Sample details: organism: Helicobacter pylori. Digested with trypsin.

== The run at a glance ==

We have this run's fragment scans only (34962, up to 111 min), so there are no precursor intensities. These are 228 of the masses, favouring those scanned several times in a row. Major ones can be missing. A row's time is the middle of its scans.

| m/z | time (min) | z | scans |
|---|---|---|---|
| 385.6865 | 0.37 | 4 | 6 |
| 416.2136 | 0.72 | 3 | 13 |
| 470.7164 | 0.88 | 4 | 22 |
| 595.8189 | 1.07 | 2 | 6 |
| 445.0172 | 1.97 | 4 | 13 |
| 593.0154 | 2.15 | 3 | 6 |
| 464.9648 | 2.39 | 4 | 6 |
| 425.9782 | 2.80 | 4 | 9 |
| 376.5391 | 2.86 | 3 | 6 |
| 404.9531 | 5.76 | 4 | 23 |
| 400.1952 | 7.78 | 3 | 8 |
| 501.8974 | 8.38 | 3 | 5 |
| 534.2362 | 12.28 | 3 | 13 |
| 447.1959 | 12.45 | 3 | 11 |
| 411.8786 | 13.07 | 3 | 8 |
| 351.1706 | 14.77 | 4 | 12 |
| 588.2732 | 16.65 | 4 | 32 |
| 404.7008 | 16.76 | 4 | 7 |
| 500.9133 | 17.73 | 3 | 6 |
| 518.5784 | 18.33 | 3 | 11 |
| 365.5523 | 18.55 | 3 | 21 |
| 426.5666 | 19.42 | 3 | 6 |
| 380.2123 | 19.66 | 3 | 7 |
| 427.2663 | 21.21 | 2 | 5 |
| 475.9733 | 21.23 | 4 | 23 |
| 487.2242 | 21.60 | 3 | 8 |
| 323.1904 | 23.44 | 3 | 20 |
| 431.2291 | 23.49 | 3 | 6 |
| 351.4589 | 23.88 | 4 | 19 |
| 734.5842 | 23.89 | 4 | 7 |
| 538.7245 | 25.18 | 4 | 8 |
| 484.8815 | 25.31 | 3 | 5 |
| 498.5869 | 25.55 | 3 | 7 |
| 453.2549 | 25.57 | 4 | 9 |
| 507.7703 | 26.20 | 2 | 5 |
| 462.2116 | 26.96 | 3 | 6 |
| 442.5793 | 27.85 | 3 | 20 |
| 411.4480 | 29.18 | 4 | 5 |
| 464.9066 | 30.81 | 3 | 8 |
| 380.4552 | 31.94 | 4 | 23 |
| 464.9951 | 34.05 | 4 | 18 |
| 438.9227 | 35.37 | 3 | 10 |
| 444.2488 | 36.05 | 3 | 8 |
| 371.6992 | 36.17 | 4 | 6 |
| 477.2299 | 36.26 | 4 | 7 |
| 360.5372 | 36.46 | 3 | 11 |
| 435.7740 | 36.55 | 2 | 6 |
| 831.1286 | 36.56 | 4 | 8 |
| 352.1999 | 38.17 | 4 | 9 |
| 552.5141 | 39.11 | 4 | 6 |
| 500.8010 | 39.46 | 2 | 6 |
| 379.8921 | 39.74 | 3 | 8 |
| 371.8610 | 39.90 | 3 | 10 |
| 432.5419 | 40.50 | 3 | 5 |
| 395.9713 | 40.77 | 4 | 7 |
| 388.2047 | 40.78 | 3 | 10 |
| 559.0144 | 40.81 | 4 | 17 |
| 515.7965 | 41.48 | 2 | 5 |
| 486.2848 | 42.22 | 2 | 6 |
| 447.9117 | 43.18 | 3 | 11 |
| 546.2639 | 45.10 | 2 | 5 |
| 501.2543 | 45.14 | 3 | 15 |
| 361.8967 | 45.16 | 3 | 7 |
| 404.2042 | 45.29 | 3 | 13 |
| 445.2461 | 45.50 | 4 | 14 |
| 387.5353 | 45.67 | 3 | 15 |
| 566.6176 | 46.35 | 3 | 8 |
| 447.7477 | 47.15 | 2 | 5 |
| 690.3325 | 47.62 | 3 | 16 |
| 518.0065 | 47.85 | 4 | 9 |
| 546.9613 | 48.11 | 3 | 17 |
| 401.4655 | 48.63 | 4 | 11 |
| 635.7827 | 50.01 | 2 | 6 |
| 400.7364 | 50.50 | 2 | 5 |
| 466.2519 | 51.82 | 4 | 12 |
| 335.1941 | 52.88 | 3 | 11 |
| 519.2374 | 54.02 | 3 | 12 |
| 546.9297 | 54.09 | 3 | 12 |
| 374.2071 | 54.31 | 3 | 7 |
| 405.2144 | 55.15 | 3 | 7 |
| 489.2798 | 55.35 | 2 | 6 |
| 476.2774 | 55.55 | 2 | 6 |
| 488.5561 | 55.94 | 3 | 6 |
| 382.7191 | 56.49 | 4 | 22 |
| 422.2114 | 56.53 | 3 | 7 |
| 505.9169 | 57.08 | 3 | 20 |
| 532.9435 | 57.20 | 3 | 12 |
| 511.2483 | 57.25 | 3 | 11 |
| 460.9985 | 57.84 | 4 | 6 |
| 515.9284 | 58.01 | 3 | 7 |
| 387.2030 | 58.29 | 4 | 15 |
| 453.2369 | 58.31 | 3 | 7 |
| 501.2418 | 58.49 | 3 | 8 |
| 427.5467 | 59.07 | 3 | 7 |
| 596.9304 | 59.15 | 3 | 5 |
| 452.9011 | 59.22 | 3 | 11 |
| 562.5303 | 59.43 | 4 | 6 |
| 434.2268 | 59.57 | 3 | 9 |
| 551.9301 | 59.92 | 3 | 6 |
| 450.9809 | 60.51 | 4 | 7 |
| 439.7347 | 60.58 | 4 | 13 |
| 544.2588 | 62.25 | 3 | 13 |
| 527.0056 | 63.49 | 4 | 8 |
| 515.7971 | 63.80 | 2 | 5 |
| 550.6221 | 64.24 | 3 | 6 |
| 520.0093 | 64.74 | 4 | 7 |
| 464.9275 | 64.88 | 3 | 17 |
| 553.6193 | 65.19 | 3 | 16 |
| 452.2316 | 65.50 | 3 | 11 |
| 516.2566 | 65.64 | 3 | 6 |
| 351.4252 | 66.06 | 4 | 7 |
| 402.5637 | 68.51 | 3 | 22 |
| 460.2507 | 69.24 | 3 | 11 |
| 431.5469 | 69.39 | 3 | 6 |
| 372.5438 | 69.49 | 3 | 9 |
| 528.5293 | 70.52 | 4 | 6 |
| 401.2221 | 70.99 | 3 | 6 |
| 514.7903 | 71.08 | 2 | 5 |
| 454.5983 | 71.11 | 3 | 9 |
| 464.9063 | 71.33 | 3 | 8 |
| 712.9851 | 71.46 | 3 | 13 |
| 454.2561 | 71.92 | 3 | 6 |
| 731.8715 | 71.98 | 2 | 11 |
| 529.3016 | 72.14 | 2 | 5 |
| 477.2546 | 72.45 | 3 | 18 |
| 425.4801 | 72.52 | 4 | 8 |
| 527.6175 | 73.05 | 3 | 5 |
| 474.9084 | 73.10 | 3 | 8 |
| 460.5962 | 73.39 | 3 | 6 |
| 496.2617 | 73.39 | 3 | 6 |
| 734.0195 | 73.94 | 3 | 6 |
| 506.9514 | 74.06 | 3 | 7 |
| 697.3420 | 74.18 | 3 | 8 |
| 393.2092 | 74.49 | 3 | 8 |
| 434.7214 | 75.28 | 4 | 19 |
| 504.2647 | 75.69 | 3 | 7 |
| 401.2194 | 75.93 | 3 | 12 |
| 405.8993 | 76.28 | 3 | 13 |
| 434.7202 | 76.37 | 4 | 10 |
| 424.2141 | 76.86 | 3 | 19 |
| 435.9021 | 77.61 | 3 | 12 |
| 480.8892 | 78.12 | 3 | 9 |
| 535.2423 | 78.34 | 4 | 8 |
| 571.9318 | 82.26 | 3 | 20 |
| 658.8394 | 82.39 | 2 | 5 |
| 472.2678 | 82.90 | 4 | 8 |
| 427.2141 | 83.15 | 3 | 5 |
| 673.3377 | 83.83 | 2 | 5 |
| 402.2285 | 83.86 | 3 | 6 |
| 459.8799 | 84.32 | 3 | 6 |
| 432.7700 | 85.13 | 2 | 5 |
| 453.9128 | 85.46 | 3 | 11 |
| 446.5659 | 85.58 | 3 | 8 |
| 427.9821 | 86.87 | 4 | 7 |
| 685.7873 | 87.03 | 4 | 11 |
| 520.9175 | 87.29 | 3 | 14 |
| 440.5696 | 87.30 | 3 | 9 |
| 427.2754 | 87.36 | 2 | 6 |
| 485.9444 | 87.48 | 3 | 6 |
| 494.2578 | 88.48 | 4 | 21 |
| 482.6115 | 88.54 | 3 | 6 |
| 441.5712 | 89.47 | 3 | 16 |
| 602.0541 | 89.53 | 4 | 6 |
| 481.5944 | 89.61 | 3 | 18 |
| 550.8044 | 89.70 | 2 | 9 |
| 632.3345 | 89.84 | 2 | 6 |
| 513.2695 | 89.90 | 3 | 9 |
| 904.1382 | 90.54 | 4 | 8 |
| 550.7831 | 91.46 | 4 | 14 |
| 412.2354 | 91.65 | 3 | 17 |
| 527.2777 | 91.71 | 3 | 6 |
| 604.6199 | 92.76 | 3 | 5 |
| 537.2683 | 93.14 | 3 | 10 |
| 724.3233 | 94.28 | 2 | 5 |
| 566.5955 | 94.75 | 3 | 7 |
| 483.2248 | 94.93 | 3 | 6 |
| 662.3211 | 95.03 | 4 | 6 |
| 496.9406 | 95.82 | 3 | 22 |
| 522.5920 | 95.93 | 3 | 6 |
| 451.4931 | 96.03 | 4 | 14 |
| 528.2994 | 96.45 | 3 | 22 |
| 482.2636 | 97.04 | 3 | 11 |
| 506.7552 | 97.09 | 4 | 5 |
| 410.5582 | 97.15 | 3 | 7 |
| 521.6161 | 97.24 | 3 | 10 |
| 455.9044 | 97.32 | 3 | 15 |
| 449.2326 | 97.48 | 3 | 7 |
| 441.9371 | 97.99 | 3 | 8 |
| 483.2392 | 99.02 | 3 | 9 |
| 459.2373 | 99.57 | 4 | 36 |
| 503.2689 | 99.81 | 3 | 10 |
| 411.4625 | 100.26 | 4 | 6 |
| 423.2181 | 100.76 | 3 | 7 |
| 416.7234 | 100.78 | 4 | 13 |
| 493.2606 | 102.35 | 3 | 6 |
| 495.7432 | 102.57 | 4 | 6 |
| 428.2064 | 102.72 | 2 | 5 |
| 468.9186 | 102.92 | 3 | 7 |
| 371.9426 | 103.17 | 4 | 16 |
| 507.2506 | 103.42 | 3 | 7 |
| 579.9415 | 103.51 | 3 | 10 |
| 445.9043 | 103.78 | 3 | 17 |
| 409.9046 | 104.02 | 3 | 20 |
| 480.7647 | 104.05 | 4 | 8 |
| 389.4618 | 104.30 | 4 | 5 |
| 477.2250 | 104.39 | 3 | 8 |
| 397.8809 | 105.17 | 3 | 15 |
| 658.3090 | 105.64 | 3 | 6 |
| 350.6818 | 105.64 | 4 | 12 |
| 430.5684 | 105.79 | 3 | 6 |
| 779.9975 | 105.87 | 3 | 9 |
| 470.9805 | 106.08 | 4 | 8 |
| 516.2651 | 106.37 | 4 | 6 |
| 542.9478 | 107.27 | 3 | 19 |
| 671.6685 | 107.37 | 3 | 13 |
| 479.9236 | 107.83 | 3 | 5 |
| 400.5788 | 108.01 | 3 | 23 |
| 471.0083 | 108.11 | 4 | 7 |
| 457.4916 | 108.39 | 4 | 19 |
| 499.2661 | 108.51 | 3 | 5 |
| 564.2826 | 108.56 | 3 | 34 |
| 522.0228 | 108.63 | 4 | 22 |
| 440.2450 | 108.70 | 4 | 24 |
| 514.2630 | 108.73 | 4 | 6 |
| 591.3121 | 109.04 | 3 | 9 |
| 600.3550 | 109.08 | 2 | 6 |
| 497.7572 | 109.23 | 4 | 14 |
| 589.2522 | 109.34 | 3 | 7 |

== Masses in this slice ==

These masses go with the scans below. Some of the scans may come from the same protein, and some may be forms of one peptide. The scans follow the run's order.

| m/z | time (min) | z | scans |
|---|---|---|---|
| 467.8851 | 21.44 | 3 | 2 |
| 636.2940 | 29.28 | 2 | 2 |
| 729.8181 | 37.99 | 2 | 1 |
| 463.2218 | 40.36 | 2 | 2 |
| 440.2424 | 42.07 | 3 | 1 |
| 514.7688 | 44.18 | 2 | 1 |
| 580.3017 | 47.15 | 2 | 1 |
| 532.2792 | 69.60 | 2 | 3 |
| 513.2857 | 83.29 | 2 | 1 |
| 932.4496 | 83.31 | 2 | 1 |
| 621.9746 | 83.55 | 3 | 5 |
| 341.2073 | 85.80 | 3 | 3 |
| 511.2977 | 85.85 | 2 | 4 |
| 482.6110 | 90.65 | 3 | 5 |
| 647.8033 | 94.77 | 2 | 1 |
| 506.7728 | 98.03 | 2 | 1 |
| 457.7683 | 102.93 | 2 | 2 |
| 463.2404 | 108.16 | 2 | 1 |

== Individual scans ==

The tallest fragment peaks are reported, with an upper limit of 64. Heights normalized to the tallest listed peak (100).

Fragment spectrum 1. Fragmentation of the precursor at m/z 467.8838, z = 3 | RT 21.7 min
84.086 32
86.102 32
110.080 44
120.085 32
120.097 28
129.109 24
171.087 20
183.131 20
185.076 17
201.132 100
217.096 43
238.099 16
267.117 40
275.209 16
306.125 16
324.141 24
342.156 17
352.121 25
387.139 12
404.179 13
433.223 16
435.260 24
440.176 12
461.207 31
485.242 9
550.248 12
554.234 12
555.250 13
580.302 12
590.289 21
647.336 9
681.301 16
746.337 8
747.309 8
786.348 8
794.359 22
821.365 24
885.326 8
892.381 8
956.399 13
Peptide matches: not identified

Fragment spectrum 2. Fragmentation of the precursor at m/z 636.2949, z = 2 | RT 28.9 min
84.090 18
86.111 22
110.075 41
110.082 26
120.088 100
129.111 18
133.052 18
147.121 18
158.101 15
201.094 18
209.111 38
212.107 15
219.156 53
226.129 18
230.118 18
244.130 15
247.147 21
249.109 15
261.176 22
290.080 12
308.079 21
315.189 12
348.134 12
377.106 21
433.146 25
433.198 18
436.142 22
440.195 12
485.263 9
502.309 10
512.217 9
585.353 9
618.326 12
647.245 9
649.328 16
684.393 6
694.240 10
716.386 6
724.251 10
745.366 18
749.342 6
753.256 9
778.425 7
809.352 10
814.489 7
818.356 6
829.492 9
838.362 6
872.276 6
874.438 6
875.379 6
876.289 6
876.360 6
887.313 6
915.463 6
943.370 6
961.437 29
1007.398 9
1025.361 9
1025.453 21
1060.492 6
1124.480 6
Peptide matches: {"FVSEC(cam)M(ox)QLNK": 0.90}
Assignments:
ion	m/z
y(2)-NH3	244.13
b(2)	247.15
y(4)-NH3	485.26
y(5)	649.33
y(6)-CH4SO	745.37
y(6)	809.35
y(8)-CH4SO	961.44
y(8)	1025.45

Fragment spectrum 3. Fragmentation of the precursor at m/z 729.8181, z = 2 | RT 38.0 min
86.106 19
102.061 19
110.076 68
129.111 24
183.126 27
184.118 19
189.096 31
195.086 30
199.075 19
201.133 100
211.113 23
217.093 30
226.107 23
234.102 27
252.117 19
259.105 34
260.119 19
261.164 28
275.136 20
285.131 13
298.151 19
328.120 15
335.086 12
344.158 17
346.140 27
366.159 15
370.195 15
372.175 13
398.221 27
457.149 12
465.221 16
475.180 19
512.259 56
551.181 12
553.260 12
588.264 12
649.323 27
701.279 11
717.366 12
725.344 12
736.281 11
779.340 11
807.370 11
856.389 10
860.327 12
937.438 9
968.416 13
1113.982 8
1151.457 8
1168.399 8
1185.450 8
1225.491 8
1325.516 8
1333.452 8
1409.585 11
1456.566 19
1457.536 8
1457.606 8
Peptide matches: unassigned

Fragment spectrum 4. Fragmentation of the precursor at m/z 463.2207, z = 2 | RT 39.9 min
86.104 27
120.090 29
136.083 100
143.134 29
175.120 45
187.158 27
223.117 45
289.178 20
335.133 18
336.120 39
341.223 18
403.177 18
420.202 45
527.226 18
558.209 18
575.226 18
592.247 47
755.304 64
Peptide matches: {"GLYGDMNR": 0.99}
Assignments:
ion	m/z
y(1)	175.12
int. YGD	336.12
y(3)-NH3	403.18
y(3)	420.20
y(5)-NH3	575.23
y(5)	592.25
y(6)	755.30

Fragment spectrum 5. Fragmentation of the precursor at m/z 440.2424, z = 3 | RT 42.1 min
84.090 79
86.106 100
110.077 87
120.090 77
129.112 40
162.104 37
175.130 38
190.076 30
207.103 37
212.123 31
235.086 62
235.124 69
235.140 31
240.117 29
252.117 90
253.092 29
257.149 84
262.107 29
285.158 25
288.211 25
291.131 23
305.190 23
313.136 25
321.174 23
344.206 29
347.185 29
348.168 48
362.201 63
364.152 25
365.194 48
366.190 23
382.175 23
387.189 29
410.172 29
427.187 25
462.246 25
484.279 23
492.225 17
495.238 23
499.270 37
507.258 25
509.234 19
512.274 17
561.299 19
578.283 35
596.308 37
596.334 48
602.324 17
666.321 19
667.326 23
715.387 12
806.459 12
Peptide matches: {"LNHFPLPHNTK via the M+1 peak": 0.98}
Assignments:
ion	m/z
b(3)-H2O	347.19
b(3)-NH3	348.17
y(3)	362.20
b(3)	365.19
b(4)-NH3	495.24
y(4)	499.27
y(5)	596.31
y(7)	806.46

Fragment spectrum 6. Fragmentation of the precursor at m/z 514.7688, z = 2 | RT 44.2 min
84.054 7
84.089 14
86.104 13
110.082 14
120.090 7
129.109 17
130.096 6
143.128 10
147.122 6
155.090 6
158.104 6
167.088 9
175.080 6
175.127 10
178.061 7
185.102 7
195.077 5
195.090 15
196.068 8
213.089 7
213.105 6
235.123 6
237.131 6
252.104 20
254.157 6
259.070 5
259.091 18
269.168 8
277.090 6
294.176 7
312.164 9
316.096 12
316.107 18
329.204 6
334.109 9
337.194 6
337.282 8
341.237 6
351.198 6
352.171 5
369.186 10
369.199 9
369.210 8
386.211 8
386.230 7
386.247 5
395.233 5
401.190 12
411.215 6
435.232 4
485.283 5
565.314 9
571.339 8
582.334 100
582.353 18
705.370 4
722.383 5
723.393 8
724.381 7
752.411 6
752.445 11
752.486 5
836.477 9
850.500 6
Peptide matches: {"EM(ox)GIPVGPGR": 0.99}
Assignments:
ion	m/z
b(2)-CH4SO	213.09
b(2)-H2O	259.07
b(2)	277.09
y(3)-NH3	312.16
b(3)-H2O	316.10
b(3)	334.11
y(4)-NH3	369.19
y(4)	386.21
y(5)	485.28
y(6)-NH3	565.31
y(6)	582.33
y(8)	752.45

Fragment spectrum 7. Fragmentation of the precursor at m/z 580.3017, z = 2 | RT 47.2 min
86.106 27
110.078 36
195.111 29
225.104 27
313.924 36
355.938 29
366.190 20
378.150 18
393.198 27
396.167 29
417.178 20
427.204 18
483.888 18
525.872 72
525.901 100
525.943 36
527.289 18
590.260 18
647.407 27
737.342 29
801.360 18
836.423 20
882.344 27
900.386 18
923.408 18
Peptide matches: {"HSVHEFYIK": 0.90}
Assignments:
ion	m/z
b(5)	590.26
b(6)	737.34
y(6)	836.42
b(7)	900.39

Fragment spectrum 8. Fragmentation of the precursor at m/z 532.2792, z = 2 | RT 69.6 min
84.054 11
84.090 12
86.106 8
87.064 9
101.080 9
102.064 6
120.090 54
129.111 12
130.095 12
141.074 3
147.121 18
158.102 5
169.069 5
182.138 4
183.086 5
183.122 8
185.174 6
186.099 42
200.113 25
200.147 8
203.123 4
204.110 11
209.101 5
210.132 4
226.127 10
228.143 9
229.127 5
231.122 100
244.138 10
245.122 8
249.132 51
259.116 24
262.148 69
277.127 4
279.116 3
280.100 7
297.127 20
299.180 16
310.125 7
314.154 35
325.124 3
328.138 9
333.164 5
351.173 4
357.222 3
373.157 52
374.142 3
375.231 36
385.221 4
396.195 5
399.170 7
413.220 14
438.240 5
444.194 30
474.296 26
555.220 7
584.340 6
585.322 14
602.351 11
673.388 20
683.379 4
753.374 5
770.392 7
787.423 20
Peptide matches: {"EFNAQVIDK": 0.99}
Assignments:
ion	m/z
b(3)-H2O	373.16
y(3)	375.23
y(7)-H2O 2+	385.22
b(4)-H2O	444.19
y(4)	474.30
y(5)-H2O	584.34
y(5)-NH3	585.32
y(5)	602.35
y(6)	673.39
y(7)-NH3	770.39
y(7)	787.42

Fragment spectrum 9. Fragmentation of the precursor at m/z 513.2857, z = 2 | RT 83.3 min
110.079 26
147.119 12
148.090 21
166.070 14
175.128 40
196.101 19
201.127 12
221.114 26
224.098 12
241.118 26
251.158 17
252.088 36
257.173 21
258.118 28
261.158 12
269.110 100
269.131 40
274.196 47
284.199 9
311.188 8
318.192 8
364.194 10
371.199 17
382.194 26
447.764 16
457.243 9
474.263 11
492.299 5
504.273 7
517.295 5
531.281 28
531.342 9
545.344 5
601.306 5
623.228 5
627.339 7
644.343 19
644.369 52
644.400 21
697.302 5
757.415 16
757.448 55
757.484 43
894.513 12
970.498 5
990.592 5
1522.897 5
Peptide matches: {"MHLLGAEVR": 0.99}
Assignments:
ion	m/z
b(2)	269.11
b(3)	382.19
y(8) 2+	447.76
y(4)-NH3	457.24
y(4)	474.26
parent-H2O 2+	504.27
y(5)	531.28
y(6)-NH3	627.34
y(6)	644.37
y(7)	757.45
y(8)	894.51

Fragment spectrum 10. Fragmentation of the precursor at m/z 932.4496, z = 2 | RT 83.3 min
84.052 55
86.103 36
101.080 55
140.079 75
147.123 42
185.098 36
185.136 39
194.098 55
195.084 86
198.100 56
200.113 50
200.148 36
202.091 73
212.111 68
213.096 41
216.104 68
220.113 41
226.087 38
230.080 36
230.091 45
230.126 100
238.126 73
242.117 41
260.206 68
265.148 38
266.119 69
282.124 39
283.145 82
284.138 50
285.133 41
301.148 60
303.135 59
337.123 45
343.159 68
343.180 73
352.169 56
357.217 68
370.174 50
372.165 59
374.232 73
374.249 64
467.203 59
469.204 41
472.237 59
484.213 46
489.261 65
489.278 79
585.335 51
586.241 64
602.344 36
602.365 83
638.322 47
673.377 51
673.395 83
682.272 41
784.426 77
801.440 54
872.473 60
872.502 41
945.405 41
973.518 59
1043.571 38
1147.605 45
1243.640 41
Peptide matches: {"QTASNTNSSTAQAIDNLK": 0.90}
Assignments:
ion	m/z
b(3)	301.15
int. IDN	343.16
y(3)-NH3	357.22
b(4)-H2O	370.17
y(3)	374.23
y(4)-NH3	472.24
b(5)-H2O	484.21
y(4)	489.26
b(6)-NH3	586.24
y(5)	602.34
y(6)	673.38
y(7)-NH3	784.43
y(7)	801.44
y(8)	872.47
y(9)	973.52
y(11)	1147.61

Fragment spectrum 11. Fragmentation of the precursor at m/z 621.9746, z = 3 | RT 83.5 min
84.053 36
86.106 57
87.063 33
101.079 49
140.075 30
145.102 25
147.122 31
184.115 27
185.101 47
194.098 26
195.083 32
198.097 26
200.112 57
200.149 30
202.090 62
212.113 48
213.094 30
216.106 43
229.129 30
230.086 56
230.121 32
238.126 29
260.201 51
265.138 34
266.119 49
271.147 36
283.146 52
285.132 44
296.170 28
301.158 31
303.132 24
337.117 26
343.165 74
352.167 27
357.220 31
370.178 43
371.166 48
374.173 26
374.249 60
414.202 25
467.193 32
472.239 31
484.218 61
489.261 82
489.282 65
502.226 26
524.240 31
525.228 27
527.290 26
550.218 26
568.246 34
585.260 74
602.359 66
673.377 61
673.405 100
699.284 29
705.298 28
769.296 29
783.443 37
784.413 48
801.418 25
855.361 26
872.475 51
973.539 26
The same neutral mass as scan 10, in a different charge state and at about the same time. The peaks in common include scan 10's y(4), y(6), y(8) and y(9).
Peptide matches: {"QTASNTNSSTAQAIDNLK": 0.90}
Assignments:
ion	m/z
y(2)	260.20
int. SNT	303.13
b(4)-H2O	370.18
y(4)-NH3	472.24
b(5)-H2O	484.22
y(4)	489.26
b(5)	502.23
b(6)-H2O	585.26
y(5)	602.36
y(6)	673.38
y(7)-H2O	783.44
y(7)-NH3	784.41
y(8)	872.48
y(9)	973.54

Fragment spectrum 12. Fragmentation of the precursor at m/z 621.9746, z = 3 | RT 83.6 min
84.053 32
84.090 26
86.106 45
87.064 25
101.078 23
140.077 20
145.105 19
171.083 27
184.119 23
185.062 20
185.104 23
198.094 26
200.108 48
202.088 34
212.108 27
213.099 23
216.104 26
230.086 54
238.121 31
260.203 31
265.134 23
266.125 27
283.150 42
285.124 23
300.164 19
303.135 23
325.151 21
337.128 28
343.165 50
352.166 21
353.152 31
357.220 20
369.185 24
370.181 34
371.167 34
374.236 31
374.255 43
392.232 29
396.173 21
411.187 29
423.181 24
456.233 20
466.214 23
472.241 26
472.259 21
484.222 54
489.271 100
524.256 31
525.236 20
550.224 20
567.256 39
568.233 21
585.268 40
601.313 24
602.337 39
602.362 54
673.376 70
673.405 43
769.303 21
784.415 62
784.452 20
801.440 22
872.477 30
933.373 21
The same precursor as scan 11 and at about the same time. Recurring here: that scan's y(4), y(5), y(6) and y(8).
Peptide matches: {"QTASNTNSSTAQAIDNLK": 0.90}
Assignments:
ion	m/z
y(3)-NH3	357.22
y(3)	374.24
y(4)-NH3	472.24
b(5)-H2O	484.22
y(4)	489.27
b(6)-H2O	585.27
y(5)	602.36
y(6)	673.38
y(7)-NH3	784.42
y(7)	801.44
y(8)	872.48

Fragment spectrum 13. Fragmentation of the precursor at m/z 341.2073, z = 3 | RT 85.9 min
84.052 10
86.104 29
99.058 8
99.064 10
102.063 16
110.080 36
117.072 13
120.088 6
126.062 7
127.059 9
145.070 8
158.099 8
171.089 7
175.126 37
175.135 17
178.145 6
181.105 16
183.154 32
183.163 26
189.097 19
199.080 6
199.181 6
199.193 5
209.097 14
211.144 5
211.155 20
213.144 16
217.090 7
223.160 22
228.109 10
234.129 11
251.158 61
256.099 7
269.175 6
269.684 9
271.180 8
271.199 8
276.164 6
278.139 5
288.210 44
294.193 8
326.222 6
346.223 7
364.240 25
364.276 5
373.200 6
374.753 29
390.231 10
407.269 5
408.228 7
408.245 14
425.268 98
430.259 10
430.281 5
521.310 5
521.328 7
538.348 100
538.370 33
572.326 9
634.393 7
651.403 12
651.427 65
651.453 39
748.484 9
Peptide matches: {"GSEPLLHLR": 0.95}
Assignments:
ion	m/z
b(3)-H2O	256.10
y(4) 2+	269.68
y(2)-NH3	271.18
y(2)	288.21
y(5) 2+	326.22
int. LLH	364.24
y(6) 2+	374.75
y(3)-NH3	408.23
y(3)	425.27
y(7)-H2O 2+	430.26
y(4)-NH3	521.33
y(4)	538.35
y(5)-NH3	634.39
y(5)	651.43
y(6)	748.48

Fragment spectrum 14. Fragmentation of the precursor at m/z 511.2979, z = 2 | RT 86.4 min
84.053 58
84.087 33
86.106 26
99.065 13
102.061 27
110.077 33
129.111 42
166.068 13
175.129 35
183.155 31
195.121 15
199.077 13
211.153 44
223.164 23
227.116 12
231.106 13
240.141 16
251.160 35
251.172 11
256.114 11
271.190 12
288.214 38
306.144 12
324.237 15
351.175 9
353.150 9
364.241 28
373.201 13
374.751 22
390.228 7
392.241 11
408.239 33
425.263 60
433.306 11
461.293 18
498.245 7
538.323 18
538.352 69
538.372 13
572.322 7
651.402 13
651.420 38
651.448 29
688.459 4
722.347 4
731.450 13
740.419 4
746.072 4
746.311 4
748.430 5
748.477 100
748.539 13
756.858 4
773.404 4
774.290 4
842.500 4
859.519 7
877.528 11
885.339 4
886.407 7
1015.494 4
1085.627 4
Same neutral mass as scan 13, at another charge. Shared peaks include scan 13's y(3), y(4), y(5), y(6) and y(6) 2+.
Peptide matches: {"GSEPLLHLR": 0.99}
Assignments:
ion	m/z
b(4)-H2O	353.15
y(6) 2+	374.75
y(3)-NH3	408.24
y(3)	425.26
y(4)	538.35
y(5)	651.42
y(6)-NH3	731.45
y(6)	748.48
y(7)-H2O	859.52
y(7)	877.53

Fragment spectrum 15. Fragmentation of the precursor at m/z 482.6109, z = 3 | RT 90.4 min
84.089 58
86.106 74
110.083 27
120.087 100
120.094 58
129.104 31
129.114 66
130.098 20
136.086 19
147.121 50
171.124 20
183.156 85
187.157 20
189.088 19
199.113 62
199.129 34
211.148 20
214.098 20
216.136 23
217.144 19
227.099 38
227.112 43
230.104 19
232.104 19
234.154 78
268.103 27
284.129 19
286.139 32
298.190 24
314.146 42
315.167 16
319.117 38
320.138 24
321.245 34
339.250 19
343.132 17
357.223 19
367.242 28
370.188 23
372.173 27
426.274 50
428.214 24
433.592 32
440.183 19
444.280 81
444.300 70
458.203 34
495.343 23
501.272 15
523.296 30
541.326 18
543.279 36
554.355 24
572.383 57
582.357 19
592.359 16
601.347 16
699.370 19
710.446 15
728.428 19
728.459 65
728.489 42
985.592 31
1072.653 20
Peptide matches: {"FPESSGIGVKPISK": 0.85, "something unlisted": 0.15}
Assignments:
ion	m/z
y(1)-H2O	129.10
y(2)-H2O	216.14
y(4)-H2O	426.27
y(4)	444.28
y(5)-H2O	554.36
y(5)	572.38
y(12) 2+	601.35
y(7)-H2O	710.45
y(7)	728.46
y(10)	985.59
y(11)	1072.65

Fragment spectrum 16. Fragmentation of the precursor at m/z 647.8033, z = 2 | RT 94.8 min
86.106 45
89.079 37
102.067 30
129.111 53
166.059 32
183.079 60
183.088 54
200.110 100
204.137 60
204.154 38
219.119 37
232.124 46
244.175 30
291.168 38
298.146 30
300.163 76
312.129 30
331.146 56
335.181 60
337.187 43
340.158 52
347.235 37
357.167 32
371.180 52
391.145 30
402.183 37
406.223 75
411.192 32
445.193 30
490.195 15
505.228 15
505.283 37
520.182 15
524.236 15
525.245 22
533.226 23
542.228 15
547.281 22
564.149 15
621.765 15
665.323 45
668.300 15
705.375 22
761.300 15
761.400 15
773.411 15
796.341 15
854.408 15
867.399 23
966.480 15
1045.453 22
Peptide matches: {"AQEVAMC(cam)VAMGK": 0.99}
Assignments:
ion	m/z
b(2)-NH3	183.08
b(2)	200.11
y(2)	204.14
b(3)-NH3	312.13
y(3)	335.18
y(4)	406.22
b(4)-NH3	411.19
y(5)	505.28
y(6)	665.32
y(7)	796.34
y(8)	867.40
y(9)	966.48

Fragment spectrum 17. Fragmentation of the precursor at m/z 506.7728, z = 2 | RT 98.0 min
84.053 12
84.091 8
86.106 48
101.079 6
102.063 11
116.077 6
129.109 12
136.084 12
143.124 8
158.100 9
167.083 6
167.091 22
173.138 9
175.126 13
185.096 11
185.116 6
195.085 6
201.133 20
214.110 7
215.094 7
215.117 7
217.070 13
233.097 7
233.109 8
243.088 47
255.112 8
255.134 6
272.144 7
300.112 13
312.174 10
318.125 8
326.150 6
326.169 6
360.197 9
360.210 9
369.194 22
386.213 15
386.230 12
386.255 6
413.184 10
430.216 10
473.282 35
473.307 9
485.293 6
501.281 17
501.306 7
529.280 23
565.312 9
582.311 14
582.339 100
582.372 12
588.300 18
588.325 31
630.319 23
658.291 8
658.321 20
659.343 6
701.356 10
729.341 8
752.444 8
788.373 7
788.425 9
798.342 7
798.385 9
Relative to scan 6, this peptide measures about 15.99 Da lighter. Shared peaks include scan 6's y(4), y(6) and y(8).
Peptide matches: {"EMGIPVGPGR": 0.90}
Assignments:
ion	m/z
y(2)-NH3	215.12
a(2)	233.10
y(4)-NH3	369.19
y(4)	386.21
b(4)-H2O	413.18
y(6)-NH3	565.31
y(6)	582.34
y(8)	752.44

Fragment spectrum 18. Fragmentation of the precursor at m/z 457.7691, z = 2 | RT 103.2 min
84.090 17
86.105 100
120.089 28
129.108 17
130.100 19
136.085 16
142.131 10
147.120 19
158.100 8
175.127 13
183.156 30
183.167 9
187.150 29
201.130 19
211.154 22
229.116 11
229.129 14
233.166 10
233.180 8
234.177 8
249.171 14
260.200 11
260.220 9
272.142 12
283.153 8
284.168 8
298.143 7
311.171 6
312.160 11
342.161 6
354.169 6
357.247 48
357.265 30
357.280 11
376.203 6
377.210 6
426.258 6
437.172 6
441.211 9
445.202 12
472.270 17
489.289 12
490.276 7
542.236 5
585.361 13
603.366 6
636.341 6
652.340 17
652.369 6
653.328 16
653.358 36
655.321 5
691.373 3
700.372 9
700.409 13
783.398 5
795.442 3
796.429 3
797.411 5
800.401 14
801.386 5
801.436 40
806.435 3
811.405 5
Peptide matches: {"ITDIDPLK": 0.98}
Assignments:
ion	m/z
y(2)	260.20
b(3)-H2O	312.16
y(3)	357.25
y(4)	472.27
y(5)	585.36
b(6)	655.32
y(7)	801.44

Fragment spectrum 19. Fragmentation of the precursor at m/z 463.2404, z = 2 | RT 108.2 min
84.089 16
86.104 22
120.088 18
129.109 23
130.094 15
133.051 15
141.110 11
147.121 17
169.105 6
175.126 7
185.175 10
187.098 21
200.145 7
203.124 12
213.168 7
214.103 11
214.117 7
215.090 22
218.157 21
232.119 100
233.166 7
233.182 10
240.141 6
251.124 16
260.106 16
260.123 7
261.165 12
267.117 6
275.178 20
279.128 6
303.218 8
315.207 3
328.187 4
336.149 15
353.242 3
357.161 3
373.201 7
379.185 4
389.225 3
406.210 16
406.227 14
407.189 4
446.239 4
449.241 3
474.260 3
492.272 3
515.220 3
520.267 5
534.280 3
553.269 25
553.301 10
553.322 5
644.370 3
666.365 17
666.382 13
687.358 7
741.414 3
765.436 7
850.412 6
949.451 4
Peptide matches: {"C(cam)VIFMGAK": 0.90}
Assignments:
ion	m/z
b(2)	260.11
y(4)	406.21
b(4)	520.27
y(5)	553.27
y(6)	666.37
y(7)	765.44

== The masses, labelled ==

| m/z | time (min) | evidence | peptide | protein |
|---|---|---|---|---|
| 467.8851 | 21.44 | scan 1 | unlabelled | - |
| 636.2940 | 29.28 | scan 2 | FVSEC(cam)M(ox)QLNK | glmM |
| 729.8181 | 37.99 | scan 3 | unlabelled | - |
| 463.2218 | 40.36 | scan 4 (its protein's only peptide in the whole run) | GLYGDMNR | Purine-nucleoside phosphorylase (A0A0B2EG61) (rests on one peptide) |
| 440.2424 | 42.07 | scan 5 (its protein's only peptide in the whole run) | LNHFPLPHNTK via the M+1 peak | Purine-nucleoside phosphorylase (A0A0B2EG61) (rests on one peptide) |
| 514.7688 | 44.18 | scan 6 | EM(ox)GIPVGPGR | dnaE |
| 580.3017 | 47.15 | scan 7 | HSVHEFYIK | dnaE |
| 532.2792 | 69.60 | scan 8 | EFNAQVIDK | icd |
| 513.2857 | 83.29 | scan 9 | MHLLGAEVR | trpB |
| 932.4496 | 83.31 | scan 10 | QTASNTNSSTAQAIDNLK | Outer membrane protein (A0A7K1NYW6) |
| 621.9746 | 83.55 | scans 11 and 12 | QTASNTNSSTAQAIDNLK | Outer membrane protein (A0A7K1NYW6) |
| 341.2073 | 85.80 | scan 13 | GSEPLLHLR | ureH |
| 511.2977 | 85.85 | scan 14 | GSEPLLHLR | ureH |
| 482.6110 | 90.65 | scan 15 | FPESSGIGVKPISK | icd |
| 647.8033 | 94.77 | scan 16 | AQEVAMC(cam)VAMGK | dnaE |
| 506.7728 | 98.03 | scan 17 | EMGIPVGPGR | dnaE |
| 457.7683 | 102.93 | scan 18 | ITDIDPLK | dnaE |
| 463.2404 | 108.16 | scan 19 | C(cam)VIFMGAK | a variant or close relative of trpB |

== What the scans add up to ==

- Scans 4 and 5: 2 peptides of Purine-nucleoside phosphorylase (ECC12_01185, A0A0B2EG61). These scans cover residues 87-94 and 290-300 of its 438 residues.
- Scans 6, 7, 16, 17 and 18: 4 peptides of DNA polymerase III subunit alpha (dnaE, Q9ZJF9). These scans cover residues 227-238, 248-256, 377-386 and 400-407 of its 1211 residues.
- Scans 8 and 15: 2 peptides of Isocitrate dehydrogenase [NADP] (icd, P56063). These scans cover residues 199-212 and 261-269 of its 425 residues.
- Scans 9 and 19: 2 peptides of Tryptophan synthase beta chain (trpB, P56142) or of its close relatives.